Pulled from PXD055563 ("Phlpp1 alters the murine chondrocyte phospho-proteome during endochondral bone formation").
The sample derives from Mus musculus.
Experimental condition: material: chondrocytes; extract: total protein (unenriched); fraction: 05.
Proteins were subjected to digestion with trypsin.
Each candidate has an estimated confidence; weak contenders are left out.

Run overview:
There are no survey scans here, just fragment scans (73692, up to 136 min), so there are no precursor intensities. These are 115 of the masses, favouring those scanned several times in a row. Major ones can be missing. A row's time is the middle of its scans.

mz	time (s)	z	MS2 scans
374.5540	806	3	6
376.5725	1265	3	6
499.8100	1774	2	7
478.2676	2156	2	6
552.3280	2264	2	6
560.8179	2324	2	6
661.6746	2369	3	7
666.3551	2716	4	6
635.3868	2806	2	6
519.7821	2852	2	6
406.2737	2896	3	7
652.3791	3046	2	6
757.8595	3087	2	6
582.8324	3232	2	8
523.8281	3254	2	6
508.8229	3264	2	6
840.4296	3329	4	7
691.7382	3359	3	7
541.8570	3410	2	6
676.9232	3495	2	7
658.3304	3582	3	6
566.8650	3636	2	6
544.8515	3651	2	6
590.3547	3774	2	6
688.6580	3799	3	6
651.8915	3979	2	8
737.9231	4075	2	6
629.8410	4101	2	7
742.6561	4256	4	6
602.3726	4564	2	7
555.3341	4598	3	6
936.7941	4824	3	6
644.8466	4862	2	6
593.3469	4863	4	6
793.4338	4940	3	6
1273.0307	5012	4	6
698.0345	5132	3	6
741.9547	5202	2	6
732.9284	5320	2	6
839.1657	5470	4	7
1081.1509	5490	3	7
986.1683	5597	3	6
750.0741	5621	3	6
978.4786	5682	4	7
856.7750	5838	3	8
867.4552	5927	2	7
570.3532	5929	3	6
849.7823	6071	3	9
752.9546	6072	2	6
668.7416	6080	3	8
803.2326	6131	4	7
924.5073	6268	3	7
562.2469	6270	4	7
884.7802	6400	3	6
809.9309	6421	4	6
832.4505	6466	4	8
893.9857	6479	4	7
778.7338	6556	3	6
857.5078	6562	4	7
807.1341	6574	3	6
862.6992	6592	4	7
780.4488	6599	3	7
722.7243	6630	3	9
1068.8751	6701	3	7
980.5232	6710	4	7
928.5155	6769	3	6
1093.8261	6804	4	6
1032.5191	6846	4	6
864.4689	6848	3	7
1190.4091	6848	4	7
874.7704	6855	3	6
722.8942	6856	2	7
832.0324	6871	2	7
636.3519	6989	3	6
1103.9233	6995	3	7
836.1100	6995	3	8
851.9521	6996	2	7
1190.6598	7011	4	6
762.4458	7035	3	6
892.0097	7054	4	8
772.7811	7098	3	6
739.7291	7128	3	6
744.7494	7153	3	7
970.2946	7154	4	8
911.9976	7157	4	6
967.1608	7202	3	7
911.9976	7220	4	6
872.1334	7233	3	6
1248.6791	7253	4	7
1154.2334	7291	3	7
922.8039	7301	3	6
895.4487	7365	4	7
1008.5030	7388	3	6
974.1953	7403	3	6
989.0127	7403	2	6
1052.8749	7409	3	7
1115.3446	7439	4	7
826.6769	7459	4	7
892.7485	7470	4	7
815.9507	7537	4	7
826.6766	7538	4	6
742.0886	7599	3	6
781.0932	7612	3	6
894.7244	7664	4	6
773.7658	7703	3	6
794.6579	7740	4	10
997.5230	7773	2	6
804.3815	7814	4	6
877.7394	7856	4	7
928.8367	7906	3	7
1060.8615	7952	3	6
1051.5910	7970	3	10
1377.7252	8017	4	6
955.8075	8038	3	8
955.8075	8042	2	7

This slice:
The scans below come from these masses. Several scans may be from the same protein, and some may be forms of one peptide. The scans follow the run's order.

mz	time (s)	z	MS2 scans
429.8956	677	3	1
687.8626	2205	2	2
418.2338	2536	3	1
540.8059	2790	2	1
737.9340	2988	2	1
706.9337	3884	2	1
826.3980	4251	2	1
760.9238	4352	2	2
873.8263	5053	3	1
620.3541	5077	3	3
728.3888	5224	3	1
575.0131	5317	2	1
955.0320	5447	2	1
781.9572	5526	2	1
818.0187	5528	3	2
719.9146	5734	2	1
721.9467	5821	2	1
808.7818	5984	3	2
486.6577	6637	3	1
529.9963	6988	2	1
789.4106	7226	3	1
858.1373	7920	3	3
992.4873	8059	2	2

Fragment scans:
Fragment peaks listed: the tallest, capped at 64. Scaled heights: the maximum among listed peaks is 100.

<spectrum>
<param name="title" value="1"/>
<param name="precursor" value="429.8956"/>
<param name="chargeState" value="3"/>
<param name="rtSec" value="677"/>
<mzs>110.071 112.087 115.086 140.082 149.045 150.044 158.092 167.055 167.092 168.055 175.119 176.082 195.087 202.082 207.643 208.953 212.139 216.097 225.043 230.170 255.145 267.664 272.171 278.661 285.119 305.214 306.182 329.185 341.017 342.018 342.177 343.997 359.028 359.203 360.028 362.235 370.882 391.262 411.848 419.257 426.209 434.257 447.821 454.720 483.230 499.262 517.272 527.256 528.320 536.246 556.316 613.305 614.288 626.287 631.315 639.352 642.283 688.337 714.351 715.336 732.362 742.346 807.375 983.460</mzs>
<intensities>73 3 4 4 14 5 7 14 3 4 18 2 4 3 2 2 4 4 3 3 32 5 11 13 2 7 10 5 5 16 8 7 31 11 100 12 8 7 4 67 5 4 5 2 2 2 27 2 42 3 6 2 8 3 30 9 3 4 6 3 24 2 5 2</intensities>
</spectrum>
Candidate: [+304.2071]-GGHTNSASPR
Estimated probability: 0.99
Peak assignments: 110.071 is Imm-H, 112.087 is Imm-R-17, 158.092 is y1-17, 167.092 is internal GH-28, 175.119 is y1, 195.087 is internal GH, 202.082 is internal NS, 216.097 is internal TN, 255.145 is y2-17, 272.171 is y2, 278.661 is b3^2+, 305.214 is intact tag, 329.185 is b4^2+, 342.177 is y3-17, 359.203 is y3, 362.235 is b1, 391.262 is a2, 419.257 is b2, 426.209 is y8-18^2+, 454.720 is y9-18^2+, 499.262 is y5-18, 517.272 is y5, 528.320 is a3, 556.316 is b3, 613.305 is y6-18, 614.288 is y6-17, 631.315 is y6, 639.352 is b4-18, 714.351 is y7-18, 715.336 is y7-17, 732.362 is y7

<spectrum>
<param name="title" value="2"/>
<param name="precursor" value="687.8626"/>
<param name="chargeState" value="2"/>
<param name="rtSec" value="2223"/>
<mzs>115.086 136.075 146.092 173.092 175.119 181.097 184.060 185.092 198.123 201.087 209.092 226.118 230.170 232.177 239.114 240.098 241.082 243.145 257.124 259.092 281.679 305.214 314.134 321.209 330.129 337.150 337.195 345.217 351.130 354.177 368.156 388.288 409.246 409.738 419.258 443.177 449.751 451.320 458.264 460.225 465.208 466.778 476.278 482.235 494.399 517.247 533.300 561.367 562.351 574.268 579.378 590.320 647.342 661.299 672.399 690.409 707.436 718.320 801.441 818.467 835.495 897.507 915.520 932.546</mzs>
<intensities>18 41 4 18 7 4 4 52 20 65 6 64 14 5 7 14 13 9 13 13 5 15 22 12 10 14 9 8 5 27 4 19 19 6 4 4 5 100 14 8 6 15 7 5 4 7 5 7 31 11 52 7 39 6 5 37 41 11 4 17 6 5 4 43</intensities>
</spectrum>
Candidate: [+42.0106]-AAEEPQQQK[+304.2071]
Estimated probability: 0.99
Peak assignments: 173.092 is internal AE-28, 185.092 is b2, 198.123 is internal PQ-28, 201.087 is internal AE, 226.118 is internal PQ, 241.082 is internal EE-18, 257.124 is internal QQ, 259.092 is internal EE, 305.214 is intact tag, 314.134 is b3, 330.129 is internal AEE, 354.177 is internal PQQ, 409.738 is y4-17^2+, 443.177 is b4, 451.320 is y1, 458.264 is y5-17^2+, 466.778 is y5^2+, 482.235 is internal PQQQ, 561.367 is y2-18, 562.351 is y2-17, 579.378 is y2, 690.409 is y3-17, 707.436 is y3, 818.467 is y4-17, 835.495 is y4, 915.520 is y5-17, 932.546 is y5

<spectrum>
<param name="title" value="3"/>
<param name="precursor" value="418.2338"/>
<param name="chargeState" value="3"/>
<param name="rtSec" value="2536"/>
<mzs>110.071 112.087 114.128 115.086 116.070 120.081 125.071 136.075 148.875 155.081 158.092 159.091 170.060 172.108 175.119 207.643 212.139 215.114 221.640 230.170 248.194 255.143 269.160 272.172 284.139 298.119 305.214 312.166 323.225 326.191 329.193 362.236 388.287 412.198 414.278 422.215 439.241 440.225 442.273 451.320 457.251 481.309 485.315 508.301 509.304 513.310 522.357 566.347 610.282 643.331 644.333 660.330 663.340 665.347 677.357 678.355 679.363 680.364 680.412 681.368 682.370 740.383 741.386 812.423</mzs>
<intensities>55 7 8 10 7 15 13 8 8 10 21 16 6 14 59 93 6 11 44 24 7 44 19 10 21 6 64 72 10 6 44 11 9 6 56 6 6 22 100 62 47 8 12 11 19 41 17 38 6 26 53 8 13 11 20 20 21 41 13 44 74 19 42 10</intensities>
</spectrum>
Candidate: [+304.2071]-HAPWQGPR
Estimated probability: 0.99
Peak assignments: 110.071 is Imm-H, 112.087 is Imm-R-17, 155.081 is internal GP, 158.092 is y1-17, 159.091 is Imm-W, 175.119 is y1, 215.114 is y5^3+, 221.640 is b1^2+, 255.143 is y2-17, 272.172 is y2, 284.139 is internal PW, 305.214 is intact tag, 312.166 is y3-17, 329.193 is y3, 412.198 is internal PWQ, 414.278 is a1, 439.241 is y4-18, 440.225 is y4-17, 442.273 is b1, 457.251 is y4, 485.315 is a2, 513.310 is b2, 643.331 is y5, 740.383 is y6

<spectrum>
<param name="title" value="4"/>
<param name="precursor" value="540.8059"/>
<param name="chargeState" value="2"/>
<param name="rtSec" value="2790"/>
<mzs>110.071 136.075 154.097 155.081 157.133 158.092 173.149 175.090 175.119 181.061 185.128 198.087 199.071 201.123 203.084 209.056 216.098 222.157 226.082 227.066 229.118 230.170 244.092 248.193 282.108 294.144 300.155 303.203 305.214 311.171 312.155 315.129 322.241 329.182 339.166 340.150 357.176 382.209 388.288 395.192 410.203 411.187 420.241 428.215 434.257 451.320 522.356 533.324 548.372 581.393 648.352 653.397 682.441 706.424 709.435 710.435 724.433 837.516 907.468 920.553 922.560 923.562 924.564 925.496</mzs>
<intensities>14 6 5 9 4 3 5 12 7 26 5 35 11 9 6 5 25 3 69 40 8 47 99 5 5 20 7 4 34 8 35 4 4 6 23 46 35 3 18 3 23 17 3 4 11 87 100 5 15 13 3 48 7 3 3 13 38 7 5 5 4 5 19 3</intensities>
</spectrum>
Candidate: QDIAMAK[+304.2071]
Estimated probability: 0.98
Peak assignments: 157.133 is internal IA-28, 175.090 is internal AM-28, 185.128 is internal IA, 201.123 is internal DI-28, 203.084 is internal AM, 216.098 is a2, 226.082 is b2-18, 227.066 is b2-17, 229.118 is internal DI, 244.092 is b2, 300.155 is internal DIA, 305.214 is intact tag, 329.182 is a3, 339.166 is b3-18, 340.150 is b3-17, 357.176 is b3, 410.203 is b4-18, 411.187 is b4-17, 428.215 is b4, 451.320 is y1, 522.356 is y2, 653.397 is y3, 706.424 is y4-18, 724.433 is y4, 837.516 is y5

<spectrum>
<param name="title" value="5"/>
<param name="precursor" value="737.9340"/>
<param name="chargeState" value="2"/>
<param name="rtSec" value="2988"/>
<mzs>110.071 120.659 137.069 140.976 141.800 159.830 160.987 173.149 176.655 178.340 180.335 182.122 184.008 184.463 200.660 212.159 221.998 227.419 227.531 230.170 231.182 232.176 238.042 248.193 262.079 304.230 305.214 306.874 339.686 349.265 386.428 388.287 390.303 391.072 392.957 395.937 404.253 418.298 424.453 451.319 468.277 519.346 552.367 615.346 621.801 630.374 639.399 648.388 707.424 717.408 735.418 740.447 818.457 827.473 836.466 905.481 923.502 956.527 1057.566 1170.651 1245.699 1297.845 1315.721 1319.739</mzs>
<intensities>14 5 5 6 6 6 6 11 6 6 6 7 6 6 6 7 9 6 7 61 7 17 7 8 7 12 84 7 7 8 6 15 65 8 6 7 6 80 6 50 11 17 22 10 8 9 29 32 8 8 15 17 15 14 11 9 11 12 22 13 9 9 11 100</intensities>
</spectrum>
Candidate: [+304.2071]-ITESTSTK[+304.2071]
Estimated probability: 0.99
Peak assignments: 305.214 is intact tag, 390.303 is a1, 418.298 is b1, 451.319 is y1, 519.346 is b2, 552.367 is y2, 630.374 is b3-18, 639.399 is y3, 648.388 is b3, 707.424 is a4, 717.408 is b4-18, 735.418 is b4, 740.447 is y4, 818.457 is b5-18, 827.473 is y5, 836.466 is b5, 905.481 is b6-18, 923.502 is b6, 956.527 is y6, 1057.566 is y7

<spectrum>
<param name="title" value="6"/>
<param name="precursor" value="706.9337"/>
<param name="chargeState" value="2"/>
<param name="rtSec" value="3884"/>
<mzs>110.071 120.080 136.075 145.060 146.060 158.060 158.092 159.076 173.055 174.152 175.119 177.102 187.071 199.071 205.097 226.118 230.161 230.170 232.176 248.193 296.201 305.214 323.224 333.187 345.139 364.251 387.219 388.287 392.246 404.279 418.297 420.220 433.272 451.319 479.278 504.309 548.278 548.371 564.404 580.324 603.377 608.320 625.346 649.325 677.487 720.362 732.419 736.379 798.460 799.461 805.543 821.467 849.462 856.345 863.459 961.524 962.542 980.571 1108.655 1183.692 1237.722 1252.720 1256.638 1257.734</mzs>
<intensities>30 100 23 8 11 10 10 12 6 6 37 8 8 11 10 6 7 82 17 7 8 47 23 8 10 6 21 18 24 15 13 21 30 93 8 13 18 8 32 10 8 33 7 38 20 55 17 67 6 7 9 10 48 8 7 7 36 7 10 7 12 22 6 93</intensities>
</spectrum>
Candidate: [+304.2071]-SSEQLLK[+304.2071]
Estimated probability: 0.99
Peak assignments: 305.214 is intact tag, 345.139 is internal SEQ, 364.251 is a1, 392.246 is b1, 451.319 is y1, 479.278 is b2, 564.404 is y2, 580.324 is a3, 608.320 is b3, 677.487 is y3, 736.379 is b4, 805.543 is y4, 821.467 is a5, 849.462 is b5, 962.542 is b6

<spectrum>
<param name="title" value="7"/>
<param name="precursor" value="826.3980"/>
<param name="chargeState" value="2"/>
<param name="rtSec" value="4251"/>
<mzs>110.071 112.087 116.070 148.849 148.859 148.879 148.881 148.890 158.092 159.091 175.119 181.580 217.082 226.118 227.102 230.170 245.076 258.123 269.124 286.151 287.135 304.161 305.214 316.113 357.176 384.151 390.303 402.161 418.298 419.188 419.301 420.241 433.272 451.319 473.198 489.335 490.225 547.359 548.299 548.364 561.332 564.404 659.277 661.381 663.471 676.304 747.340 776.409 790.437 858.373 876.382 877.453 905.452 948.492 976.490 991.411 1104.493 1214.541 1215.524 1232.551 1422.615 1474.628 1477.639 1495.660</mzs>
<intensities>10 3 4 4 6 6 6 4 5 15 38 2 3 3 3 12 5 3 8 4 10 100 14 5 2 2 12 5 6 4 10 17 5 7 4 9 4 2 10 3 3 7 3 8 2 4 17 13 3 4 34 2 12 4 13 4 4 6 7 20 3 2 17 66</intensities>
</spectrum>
Candidate: [+304.2071]-DQLDEAWADER
Estimated probability: 0.99
Peak assignments: 112.087 is Imm-R-17, 158.092 is y1-17, 159.091 is Imm-W, 175.119 is y1, 217.082 is internal DE-28, 245.076 is internal DE, 258.123 is internal AW, 286.151 is y2-18, 287.135 is y2-17, 304.161 is y2, 305.214 is intact tag, 316.113 is internal DEA, 357.176 is internal QLD, 402.161 is y3-17, 419.188 is y3, 420.241 is b1, 473.198 is y4-17, 490.225 is y4, 548.299 is b2, 659.277 is y5-17, 661.381 is b3, 676.304 is y5, 747.340 is y6, 776.409 is b4, 858.373 is y7-18, 876.382 is y7, 877.453 is a5, 905.452 is b5, 948.492 is a6, 976.490 is b6, 991.411 is y8, 1104.493 is y9, 1214.541 is y10-18, 1215.524 is y10-17, 1232.551 is y10

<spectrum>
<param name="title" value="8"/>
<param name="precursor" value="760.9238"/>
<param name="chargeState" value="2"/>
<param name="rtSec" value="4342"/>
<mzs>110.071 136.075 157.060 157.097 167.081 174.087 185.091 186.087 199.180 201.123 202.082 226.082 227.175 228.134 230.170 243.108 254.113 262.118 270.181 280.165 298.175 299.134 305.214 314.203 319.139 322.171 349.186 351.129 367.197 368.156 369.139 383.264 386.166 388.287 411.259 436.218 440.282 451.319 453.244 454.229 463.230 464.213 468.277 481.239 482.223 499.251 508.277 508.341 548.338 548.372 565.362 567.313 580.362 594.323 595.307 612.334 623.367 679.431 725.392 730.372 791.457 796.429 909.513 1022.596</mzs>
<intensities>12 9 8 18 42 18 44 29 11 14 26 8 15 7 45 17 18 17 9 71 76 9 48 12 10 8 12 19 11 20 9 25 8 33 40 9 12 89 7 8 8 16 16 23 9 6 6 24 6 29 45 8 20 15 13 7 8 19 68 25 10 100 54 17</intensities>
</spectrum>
Candidate: NSPSLLIAC[+57.0215]NK[+304.2071]
Estimated probability: 0.99
Peak assignments: 174.087 is a2, 202.082 is b2, 280.165 is internal PSL-18, 298.175 is internal PSL, 299.134 is b3, 305.214 is intact tag, 368.156 is b4-18, 369.139 is b4-17, 386.166 is b4, 411.259 is internal PSLL, 451.319 is y1, 481.239 is b5-18, 482.223 is b5-17, 499.251 is b5, 548.338 is y2-17, 565.362 is y2, 594.323 is b6-18, 595.307 is b6-17, 612.334 is b6, 725.392 is y3, 796.429 is y4, 909.513 is y5, 1022.596 is y6

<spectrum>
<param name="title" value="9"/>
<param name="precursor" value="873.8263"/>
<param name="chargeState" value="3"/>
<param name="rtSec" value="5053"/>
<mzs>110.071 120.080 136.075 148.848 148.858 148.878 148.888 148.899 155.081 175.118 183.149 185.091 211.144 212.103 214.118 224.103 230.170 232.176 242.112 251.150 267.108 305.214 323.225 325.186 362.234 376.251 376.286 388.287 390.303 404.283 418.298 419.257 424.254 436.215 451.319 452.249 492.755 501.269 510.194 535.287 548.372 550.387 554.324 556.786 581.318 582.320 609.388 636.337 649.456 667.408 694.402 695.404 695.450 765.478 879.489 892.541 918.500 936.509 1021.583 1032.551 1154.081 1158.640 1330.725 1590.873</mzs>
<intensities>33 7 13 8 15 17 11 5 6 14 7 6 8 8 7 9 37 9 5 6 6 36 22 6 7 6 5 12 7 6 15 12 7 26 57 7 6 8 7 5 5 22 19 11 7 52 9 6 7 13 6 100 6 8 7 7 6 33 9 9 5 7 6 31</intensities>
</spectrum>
Candidate: [+304.2071]-GGYIPSGPITTIHENEVVK[+304.2071]
Estimated probability: 0.99
Peak assignments: 110.071 is Imm-H, 136.075 is Imm-Y, 155.081 is internal GP, 183.149 is internal IP-28, 185.091 is internal PS, 211.144 is internal IP, 224.103 is internal PSG-18, 242.112 is internal PSG, 251.150 is internal IH, 267.108 is internal HE, 305.214 is intact tag, 362.234 is b1, 419.257 is b2, 451.319 is y1, 452.249 is internal PSGPI, 510.194 is internal HENE, 550.387 is y2, 554.324 is a3, 582.320 is b3, 649.456 is y3, 667.408 is a4, 695.404 is b4, 879.489 is b6, 892.541 is y5, 918.500 is b7-18, 936.509 is b7, 1021.583 is y6, 1158.640 is y7, 1330.725 is b11-18

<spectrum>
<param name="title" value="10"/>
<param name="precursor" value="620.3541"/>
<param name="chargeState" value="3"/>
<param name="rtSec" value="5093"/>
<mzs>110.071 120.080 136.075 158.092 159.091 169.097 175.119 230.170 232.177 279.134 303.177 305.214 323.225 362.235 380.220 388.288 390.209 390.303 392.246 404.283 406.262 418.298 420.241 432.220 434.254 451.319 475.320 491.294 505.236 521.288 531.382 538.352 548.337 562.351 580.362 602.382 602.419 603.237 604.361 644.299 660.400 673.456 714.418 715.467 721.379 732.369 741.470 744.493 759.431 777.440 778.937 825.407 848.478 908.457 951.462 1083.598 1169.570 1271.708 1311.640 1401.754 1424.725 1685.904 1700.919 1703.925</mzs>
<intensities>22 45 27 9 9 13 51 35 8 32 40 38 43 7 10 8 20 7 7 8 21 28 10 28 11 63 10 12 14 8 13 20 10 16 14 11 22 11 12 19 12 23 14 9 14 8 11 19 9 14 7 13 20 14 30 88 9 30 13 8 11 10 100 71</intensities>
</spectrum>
Candidate: [+304.2071]-ILAAAFPARPDEQR
Estimated probability: 0.99
Peak assignments: 120.080 is Imm-F, 158.092 is y1-17, 175.119 is y1, 303.177 is y2, 305.214 is intact tag, 390.303 is a1, 418.298 is b1, 432.220 is y3, 531.382 is b2, 602.419 is b3, 644.299 is y5, 673.456 is b4, 714.418 is b11^2+, 721.379 is y13^2+, 744.493 is b5, 778.937 is b12^2+, 951.462 is y8-17, 1169.570 is y10-17, 1311.640 is y12-17, 1424.725 is y13-17

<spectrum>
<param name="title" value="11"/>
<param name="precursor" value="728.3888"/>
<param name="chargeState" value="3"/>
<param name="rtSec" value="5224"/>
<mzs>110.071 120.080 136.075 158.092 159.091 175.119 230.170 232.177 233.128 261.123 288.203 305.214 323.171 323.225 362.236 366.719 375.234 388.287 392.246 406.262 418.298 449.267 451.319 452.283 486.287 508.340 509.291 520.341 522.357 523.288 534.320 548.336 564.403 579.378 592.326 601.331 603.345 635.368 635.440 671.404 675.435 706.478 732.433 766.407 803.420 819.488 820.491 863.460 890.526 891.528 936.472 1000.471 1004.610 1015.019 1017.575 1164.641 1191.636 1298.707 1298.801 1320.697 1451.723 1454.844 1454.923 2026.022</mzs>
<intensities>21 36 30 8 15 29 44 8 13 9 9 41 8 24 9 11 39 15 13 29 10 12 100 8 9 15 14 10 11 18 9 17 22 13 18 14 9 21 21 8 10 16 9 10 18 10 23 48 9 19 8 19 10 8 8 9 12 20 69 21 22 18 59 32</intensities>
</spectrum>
Candidate: [+304.2071]-RVGDGAGGAFQPYLDSLR
Estimated probability: 0.90
Peak assignments: 120.080 is Imm-F, 136.075 is Imm-Y, 158.092 is y1-17, 175.119 is y1, 288.203 is y2, 305.214 is intact tag, 366.719 is b4^2+, 375.234 is y3, 523.288 is b9^2+, 603.345 is y5, 732.433 is b4, 766.407 is y6, 863.460 is y7, 1320.697 is b11, 1451.723 is y14

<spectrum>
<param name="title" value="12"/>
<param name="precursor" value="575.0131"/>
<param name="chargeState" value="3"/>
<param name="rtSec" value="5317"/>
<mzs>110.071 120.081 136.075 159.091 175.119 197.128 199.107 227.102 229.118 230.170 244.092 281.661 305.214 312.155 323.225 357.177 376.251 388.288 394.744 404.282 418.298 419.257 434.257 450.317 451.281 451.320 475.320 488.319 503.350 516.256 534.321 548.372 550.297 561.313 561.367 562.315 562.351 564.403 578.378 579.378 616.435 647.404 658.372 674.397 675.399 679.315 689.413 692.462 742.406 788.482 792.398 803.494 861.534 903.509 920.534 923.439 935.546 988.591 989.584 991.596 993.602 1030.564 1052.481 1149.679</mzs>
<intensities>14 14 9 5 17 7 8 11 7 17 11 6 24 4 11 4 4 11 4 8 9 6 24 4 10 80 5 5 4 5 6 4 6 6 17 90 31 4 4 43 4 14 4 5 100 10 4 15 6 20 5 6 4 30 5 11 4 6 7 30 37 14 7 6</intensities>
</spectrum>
Candidate: [+304.2071]-EQLLDQLQK[+304.2071]
Estimated probability: 0.99
Peak assignments: 229.118 is internal LD, 244.092 is internal DQ, 305.214 is intact tag, 357.177 is internal LDQ, 434.257 is b1, 451.320 is y1, 534.321 is a2, 561.367 is y2-18, 562.315 is b2, 562.351 is y2-17, 579.378 is y2, 647.404 is a3, 658.372 is b3-17, 675.399 is b3, 692.462 is y3, 788.482 is b4, 803.494 is y4-17, 903.509 is b5, 935.546 is y5

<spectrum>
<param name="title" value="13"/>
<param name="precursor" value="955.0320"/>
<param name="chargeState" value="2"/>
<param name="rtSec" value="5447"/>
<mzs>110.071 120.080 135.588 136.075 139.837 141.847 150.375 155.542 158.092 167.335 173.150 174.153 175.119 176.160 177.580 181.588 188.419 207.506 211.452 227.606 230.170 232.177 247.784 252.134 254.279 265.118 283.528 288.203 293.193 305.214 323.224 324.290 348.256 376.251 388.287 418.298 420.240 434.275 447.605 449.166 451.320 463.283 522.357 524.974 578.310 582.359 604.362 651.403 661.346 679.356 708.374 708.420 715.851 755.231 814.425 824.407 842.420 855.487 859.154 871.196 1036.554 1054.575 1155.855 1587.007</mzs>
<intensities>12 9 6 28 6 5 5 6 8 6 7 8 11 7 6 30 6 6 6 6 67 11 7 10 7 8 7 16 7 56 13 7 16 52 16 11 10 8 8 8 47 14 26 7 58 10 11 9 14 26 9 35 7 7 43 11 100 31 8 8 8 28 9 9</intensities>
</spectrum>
Candidate: [+304.2071]-ASDTYIVFGEAK[+304.2071]
Estimated probability: 0.99
Peak assignments: 120.080 is Imm-F, 136.075 is Imm-Y, 265.118 is internal TY, 305.214 is intact tag, 348.256 is a1, 376.251 is b1, 451.320 is y1, 463.283 is b2, 522.357 is y2, 578.310 is b3, 651.403 is y3, 661.346 is b4-18, 679.356 is b4, 708.420 is y4, 814.425 is a5, 824.407 is b5-18, 842.420 is b5, 855.487 is y5, 1036.554 is b7-18, 1054.575 is b7

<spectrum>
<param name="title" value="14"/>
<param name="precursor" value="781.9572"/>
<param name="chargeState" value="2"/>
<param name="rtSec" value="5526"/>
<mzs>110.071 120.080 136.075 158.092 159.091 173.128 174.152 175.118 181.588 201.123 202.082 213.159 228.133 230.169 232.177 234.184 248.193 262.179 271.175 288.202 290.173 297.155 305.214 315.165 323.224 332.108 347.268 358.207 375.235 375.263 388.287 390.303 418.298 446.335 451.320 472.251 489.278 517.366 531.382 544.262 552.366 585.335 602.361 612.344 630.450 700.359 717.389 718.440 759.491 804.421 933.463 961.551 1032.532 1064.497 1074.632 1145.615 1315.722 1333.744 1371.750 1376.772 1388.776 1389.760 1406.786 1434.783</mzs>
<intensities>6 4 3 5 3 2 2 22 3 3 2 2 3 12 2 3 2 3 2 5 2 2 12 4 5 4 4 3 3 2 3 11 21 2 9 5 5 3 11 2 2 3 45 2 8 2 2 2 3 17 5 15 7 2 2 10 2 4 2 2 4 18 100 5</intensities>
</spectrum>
Candidate: [+304.2071]-LLVESDINSIR
Estimated probability: 0.99
Peak assignments: 158.092 is y1-17, 173.128 is internal SI-28, 175.118 is y1, 201.123 is internal SI, 202.082 is internal NS, 213.159 is internal LV, 228.133 is internal IN, 271.175 is y2-17, 288.202 is y2, 297.155 is internal INS-18, 305.214 is intact tag, 315.165 is internal INS, 332.108 is internal ESD, 358.207 is y3-17, 375.235 is y3, 390.303 is a1, 418.298 is b1, 472.251 is y4-17, 489.278 is y4, 531.382 is b2, 585.335 is y5-17, 602.361 is y5, 630.450 is b3, 700.359 is y6-17, 717.389 is y6, 759.491 is b4, 804.421 is y7, 933.463 is y8, 961.551 is b6, 1032.532 is y9, 1074.632 is b7, 1145.615 is y10

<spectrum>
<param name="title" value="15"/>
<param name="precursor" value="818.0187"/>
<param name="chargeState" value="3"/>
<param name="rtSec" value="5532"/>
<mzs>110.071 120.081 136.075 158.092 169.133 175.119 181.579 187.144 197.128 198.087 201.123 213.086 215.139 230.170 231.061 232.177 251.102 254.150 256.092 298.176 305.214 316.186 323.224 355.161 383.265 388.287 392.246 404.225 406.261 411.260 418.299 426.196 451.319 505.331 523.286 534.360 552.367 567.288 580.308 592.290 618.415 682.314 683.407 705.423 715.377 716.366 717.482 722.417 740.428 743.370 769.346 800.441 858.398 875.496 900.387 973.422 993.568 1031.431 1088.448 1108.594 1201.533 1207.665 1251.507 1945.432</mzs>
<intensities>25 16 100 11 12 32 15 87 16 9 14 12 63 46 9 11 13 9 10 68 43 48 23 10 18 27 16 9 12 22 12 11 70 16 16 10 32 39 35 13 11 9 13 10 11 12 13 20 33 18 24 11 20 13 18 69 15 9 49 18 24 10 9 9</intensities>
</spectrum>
Candidate: [+304.2071]-SMGYDDLDYGMMSDYGTAR
Estimated probability: 0.99
Peak assignments: 136.075 is Imm-Y, 158.092 is y1-17, 175.119 is y1, 305.214 is intact tag, 392.246 is b1, 404.225 is y4, 523.286 is b2, 567.288 is y5, 580.308 is b3, 682.314 is y6, 715.377 is a4, 743.370 is b4, 769.346 is y7, 858.398 is b5, 900.387 is y8, 973.422 is b6, 1031.431 is y9, 1088.448 is y10, 1201.533 is b8, 1251.507 is y11

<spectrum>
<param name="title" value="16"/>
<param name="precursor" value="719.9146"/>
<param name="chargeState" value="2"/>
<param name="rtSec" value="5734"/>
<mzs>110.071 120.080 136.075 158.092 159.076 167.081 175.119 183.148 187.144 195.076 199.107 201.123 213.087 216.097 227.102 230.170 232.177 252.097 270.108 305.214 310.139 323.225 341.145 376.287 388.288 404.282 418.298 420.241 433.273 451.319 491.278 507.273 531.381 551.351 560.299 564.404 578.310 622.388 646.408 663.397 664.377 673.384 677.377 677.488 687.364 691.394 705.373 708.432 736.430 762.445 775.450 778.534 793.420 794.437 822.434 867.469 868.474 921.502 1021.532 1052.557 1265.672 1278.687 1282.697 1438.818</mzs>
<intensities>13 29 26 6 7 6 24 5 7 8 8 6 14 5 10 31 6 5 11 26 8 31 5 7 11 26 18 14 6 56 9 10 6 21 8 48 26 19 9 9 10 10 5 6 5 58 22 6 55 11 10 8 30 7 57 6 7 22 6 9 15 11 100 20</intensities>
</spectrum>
Candidate: [+304.2071]-LLDEYNLVR
Estimated probability: 0.90
Peak assignments: 136.075 is Imm-Y, 158.092 is y1-17, 175.119 is y1, 305.214 is intact tag, 418.298 is b1, 531.381 is b2, 646.408 is b3, 664.377 is y5, 775.450 is b4, 793.420 is y6, 1021.532 is y8, 1052.557 is b6, 1438.818 is parent

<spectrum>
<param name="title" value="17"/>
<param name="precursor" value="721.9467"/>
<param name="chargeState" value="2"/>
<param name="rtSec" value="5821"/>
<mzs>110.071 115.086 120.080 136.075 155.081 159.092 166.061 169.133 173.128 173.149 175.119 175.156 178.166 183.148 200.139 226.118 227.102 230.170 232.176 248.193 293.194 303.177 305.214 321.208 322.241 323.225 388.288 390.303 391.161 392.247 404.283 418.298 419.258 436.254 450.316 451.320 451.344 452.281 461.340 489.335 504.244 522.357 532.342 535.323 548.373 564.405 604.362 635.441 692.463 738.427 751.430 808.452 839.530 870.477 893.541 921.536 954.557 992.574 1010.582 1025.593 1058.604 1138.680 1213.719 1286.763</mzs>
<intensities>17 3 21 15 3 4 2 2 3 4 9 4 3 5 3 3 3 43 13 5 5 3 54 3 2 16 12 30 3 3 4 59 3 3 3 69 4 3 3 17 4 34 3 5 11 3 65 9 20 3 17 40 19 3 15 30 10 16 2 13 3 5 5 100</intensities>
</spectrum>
Candidate: [+304.2071]-LADFGLAK[+304.2071]
Estimated probability: 0.85
Other candidates: [+304.2071]-IADFGLAK[+304.2071] - 0.15
These differ only by I and L, which have the same mass.
Peak assignments for the leading candidate: 120.080 is Imm-F, 305.214 is intact tag, 390.303 is a1, 391.161 is internal ADFG, 418.298 is b1, 451.320 is y1, 461.340 is a2, 489.335 is b2, 522.357 is y2, 604.362 is b3, 635.441 is y3, 692.463 is y4, 751.430 is b4, 808.452 is b5, 839.530 is y5, 893.541 is a6, 921.536 is b6, 954.557 is y6, 992.574 is b7, 1025.593 is y7

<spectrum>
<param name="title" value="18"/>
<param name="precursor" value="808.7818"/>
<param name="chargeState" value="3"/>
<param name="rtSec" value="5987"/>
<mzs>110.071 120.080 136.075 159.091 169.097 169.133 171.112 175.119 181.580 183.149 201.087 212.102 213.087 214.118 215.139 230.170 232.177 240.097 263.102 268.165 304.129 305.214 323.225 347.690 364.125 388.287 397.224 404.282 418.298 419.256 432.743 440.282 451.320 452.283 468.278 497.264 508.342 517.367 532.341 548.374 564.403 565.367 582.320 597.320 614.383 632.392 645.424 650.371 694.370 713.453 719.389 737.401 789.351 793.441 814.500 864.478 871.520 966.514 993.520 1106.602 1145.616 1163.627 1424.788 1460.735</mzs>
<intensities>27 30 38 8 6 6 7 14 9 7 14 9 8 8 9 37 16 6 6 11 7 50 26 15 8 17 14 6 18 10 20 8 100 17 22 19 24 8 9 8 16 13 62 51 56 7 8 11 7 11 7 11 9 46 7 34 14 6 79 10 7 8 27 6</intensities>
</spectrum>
Candidate: [+304.2071]-YEPVAEIGVGAYGTVYK[+304.2071]
Estimated probability: 0.99
Peak assignments: 136.075 is Imm-Y, 171.112 is internal VA, 201.087 is internal AE, 214.118 is internal GVG, 268.165 is internal PVA, 305.214 is intact tag, 440.282 is a1, 451.320 is y1, 468.278 is b1, 597.320 is b2, 614.383 is y2, 694.370 is b3, 713.453 is y3, 793.441 is b4, 814.500 is y4, 864.478 is b5, 871.520 is y5, 993.520 is b6, 1106.602 is b7, 1145.616 is b8-18, 1163.627 is b8

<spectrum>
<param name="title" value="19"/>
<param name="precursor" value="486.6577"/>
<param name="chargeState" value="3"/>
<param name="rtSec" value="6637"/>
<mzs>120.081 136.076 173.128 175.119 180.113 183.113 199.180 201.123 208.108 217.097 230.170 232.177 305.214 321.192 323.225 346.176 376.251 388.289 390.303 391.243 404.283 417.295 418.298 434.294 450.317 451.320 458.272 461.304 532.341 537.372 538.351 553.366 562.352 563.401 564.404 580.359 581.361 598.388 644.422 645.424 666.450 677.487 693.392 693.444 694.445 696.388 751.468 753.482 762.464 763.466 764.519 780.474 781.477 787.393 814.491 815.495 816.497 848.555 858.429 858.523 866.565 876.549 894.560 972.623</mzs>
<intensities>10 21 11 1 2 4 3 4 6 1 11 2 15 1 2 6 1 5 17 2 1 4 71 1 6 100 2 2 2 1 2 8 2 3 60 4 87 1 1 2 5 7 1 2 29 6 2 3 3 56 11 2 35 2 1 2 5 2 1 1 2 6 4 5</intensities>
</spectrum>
Candidate: [+304.2071]-IYISLLK[+304.2071]
Estimated probability: 0.99
Peak assignments: 136.076 is Imm-Y, 173.128 is internal IS-28, 183.113 is internal IS-18, 201.123 is internal IS, 305.214 is intact tag, 390.303 is a1, 418.298 is b1, 434.294 is y1-17, 451.320 is y1, 553.366 is a2, 564.404 is y2, 581.361 is b2, 666.450 is a3, 677.487 is y3, 694.445 is b3, 753.482 is a4, 763.466 is b4-18, 764.519 is y4, 781.477 is b4, 866.565 is a5, 876.549 is b5-18, 894.560 is b5

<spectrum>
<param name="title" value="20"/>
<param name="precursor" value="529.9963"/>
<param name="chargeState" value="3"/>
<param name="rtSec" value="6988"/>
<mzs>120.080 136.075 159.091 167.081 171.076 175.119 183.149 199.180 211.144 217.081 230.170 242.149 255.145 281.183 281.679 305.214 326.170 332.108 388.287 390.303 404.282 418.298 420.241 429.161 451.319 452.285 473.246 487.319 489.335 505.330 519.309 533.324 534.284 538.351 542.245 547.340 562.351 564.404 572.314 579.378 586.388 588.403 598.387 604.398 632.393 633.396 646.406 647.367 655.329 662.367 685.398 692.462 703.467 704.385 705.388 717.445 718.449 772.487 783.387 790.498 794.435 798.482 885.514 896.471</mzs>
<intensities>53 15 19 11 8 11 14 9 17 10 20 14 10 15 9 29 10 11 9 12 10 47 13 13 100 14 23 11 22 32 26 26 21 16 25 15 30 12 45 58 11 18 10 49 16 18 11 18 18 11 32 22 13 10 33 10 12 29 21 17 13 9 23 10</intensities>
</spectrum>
Candidate: [+304.2071]-LSVVSLLVNSPR
Estimated probability: 0.99
Peak assignments: 175.119 is y1, 255.145 is y2-17, 305.214 is intact tag, 390.303 is a1, 418.298 is b1, 473.246 is y4, 487.319 is b2-18, 505.330 is b2, 533.324 is y10-18^2+, 572.314 is y5, 586.388 is b3-18, 604.398 is b3, 685.398 is y6, 703.467 is b4, 772.487 is b5-18, 790.498 is b5, 798.482 is y7, 885.514 is y8

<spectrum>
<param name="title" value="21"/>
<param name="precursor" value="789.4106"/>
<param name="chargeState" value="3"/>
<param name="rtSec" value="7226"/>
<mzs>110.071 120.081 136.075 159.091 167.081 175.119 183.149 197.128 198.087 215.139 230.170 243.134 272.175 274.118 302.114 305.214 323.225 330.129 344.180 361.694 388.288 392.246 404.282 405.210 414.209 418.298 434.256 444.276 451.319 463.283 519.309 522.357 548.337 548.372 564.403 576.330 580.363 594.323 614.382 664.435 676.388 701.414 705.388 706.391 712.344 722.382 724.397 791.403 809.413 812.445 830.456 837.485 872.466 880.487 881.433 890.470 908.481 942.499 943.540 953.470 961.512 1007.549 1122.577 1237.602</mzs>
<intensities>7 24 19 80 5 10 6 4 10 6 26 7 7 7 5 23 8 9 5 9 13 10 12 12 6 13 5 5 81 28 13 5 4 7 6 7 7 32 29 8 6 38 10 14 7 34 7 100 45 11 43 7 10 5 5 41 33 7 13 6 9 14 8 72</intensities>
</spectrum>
Candidate: [+304.2071]-SAMQSVVDDWIESYK[+304.2071]
Estimated probability: 0.99
Peak assignments: 136.075 is Imm-Y, 159.091 is Imm-W, 215.139 is internal IE-28, 243.134 is internal IE, 274.118 is internal DW-28, 302.114 is internal DW, 305.214 is intact tag, 330.129 is internal VDD, 392.246 is b1, 451.319 is y1, 463.283 is b2, 594.323 is b3, 614.382 is y2, 701.414 is y3, 722.382 is b4, 791.403 is b5-18, 809.413 is b5, 812.445 is y4-18, 830.456 is y4, 880.487 is a6, 890.470 is b6-18, 908.481 is b6, 943.540 is y5, 1007.549 is b7, 1122.577 is b8, 1237.602 is b9

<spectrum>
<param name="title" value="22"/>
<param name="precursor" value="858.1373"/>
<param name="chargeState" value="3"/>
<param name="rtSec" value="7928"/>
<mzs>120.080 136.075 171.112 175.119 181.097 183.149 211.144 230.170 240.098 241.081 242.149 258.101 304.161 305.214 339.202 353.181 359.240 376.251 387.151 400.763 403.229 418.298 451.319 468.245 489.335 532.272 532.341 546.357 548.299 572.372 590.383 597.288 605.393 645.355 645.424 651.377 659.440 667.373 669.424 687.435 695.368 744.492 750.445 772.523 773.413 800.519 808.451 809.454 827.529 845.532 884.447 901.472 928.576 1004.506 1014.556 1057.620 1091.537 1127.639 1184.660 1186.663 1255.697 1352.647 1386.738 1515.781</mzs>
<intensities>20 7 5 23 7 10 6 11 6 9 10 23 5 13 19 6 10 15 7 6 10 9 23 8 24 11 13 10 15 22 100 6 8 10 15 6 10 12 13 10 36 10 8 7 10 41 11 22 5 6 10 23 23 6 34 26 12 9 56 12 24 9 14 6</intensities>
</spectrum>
Candidate: [+304.2071]-ALTPLQEEMAGLLQQIEVER
Estimated probability: 0.99
Peak assignments: 171.112 is internal GL, 175.119 is y1, 183.149 is internal PL-28, 211.144 is internal PL, 242.149 is internal LQ, 304.161 is y2, 305.214 is intact tag, 339.202 is internal PLQ, 376.251 is b1, 387.151 is internal QEE, 403.229 is y3, 468.245 is internal PLQE, 489.335 is b2, 532.272 is y4, 572.372 is b3-18, 590.383 is b3, 597.288 is internal PLQEE, 645.355 is y5, 659.440 is a4, 669.424 is b4-18, 687.435 is b4, 772.523 is a5, 773.413 is y6, 800.519 is b5, 884.447 is y7-17, 901.472 is y7, 928.576 is b6, 1014.556 is y8, 1057.620 is b7, 1127.639 is y9, 1184.660 is y10, 1186.663 is b8, 1255.697 is y11, 1386.738 is y12, 1515.781 is y13

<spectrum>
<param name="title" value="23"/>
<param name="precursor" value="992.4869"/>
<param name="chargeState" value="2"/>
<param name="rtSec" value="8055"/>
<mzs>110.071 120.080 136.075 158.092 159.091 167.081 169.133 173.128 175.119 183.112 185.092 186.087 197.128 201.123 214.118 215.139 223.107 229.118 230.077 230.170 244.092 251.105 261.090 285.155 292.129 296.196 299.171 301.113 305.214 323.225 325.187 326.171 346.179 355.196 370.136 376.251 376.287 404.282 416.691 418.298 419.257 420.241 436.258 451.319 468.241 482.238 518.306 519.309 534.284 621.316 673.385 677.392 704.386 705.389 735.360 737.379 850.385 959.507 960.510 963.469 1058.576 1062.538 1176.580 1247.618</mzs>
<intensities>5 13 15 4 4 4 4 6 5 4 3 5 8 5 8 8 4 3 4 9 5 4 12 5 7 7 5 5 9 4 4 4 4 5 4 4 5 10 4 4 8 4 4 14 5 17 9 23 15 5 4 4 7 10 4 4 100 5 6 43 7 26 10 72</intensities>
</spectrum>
Candidate: [+304.2071]-NN[+0.9840]SNDIVNAIMELTM
Estimated probability: 0.55
Other candidates: [+304.2071]-N[+0.9840]NSNDIVNAIMELTM - 0.45
The fragments leave the site open.
Peak assignments for the leading candidate: 158.092 is internal NA-28, 186.087 is internal NA, 197.128 is internal LT-18, 201.123 is internal DI-28, 214.118 is internal VN, 215.139 is internal LT, 229.118 is internal DI, 230.077 is internal ND, 251.105 is y2, 261.090 is internal ME, 285.155 is internal VNA, 299.171 is internal NAI, 305.214 is intact tag, 346.179 is y3-18, 419.257 is b1, 534.284 is b2, 621.316 is b3, 735.360 is b4, 850.385 is b5, 963.469 is b6, 1062.538 is b7, 1176.580 is b8, 1247.618 is b9

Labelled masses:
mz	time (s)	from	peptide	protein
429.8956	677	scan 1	[+304.2071]-GGHTNSASPR	Tns2
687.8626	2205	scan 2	[+42.0106]-AAEEPQQQK[+304.2071]	Otub1
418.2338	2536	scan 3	[+304.2071]-HAPWQGPR	Tns2
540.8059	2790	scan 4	QDIAMAK[+304.2071]	Srprb
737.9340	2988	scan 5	[+304.2071]-ITESTSTK[+304.2071]	Stag2
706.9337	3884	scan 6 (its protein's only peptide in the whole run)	[+304.2071]-SSEQLLK[+304.2071]	Tnfrsf11b (rests on one peptide)
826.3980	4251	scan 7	[+304.2071]-DQLDEAWADER	Tns2
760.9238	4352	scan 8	NSPSLLIAC[+57.0215]NK[+304.2071]	Srprb
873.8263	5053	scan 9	[+304.2071]-GGYIPSGPITTIHENEVVK[+304.2071]	Wwc2
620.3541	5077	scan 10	[+304.2071]-ILAAAFPARPDEQR	Tns2
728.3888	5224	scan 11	[+304.2071]-RVGDGAGGAFQPYLDSLR	Srprb
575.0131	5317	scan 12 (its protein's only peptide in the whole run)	[+304.2071]-EQLLDQLQK[+304.2071]	Kif11 (rests on one peptide)
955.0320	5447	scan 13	[+304.2071]-ASDTYIVFGEAK[+304.2071]	Naca
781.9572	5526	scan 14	[+304.2071]-LLVESDINSIR	-
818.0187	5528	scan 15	[+304.2071]-SMGYDDLDYGMMSDYGTAR	Ctnnd1
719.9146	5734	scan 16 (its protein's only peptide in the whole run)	[+304.2071]-LLDEYNLVR	Notch1 (rests on one peptide)
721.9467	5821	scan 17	[+304.2071]-LADFGLAK[+304.2071]	Cdk4 (or a close relative)
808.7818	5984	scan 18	[+304.2071]-YEPVAEIGVGAYGTVYK[+304.2071]	Cdk4
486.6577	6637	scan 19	[+304.2071]-IYISLLK[+304.2071]	Ctnnd1
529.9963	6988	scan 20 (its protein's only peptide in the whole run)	[+304.2071]-LSVVSLLVNSPR	Man2a2 (rests on one peptide)
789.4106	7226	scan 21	[+304.2071]-SAMQSVVDDWIESYK[+304.2071]	Stag2
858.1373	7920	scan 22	[+304.2071]-ALTPLQEEMAGLLQQIEVER	Mrpl46
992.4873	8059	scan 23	[+304.2071]-NN[+0.9840]SNDIVNAIMELTM (site uncertain)	Naca

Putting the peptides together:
- Scans 1, 3, 7 and 10: 4 peptides of Tensin-2 (Tns2, Q8CGB6). These scans cover residues 140-153, 401-411, 993-1002 and 1014-1021 of its 1400 residues.
- Scans 4, 8 and 11: 3 peptides of Signal recognition particle receptor subunit beta (Srprb, P47758). These scans cover residues 8-25 and 169-186 of its 269 residues.
- Scans 5 and 21: 2 peptides of Cohesin subunit SA-2 (Stag2, O35638). These scans cover residues 93-107 and 748-755 of its 1231 residues.
- Scans 13 and 23: 2 peptides of Nascent polypeptide-associated complex subunit alpha (Naca, Q60817). These scans cover residues 116-127 and 201-215 of its 215 residues.
- Scans 15 and 19: 2 peptides of Catenin delta-1 (Ctnnd1, P30999). These scans cover residues 288-306 and 667-673 of its 938 residues.
- Scans 17 and 18: 2 peptides of Cyclin-dependent kinase 4 (Cdk4, Q9CYR7). These scans cover residues 6-22 and 156-163 of its 303 residues. 1 of the peptides could also come from a close relative.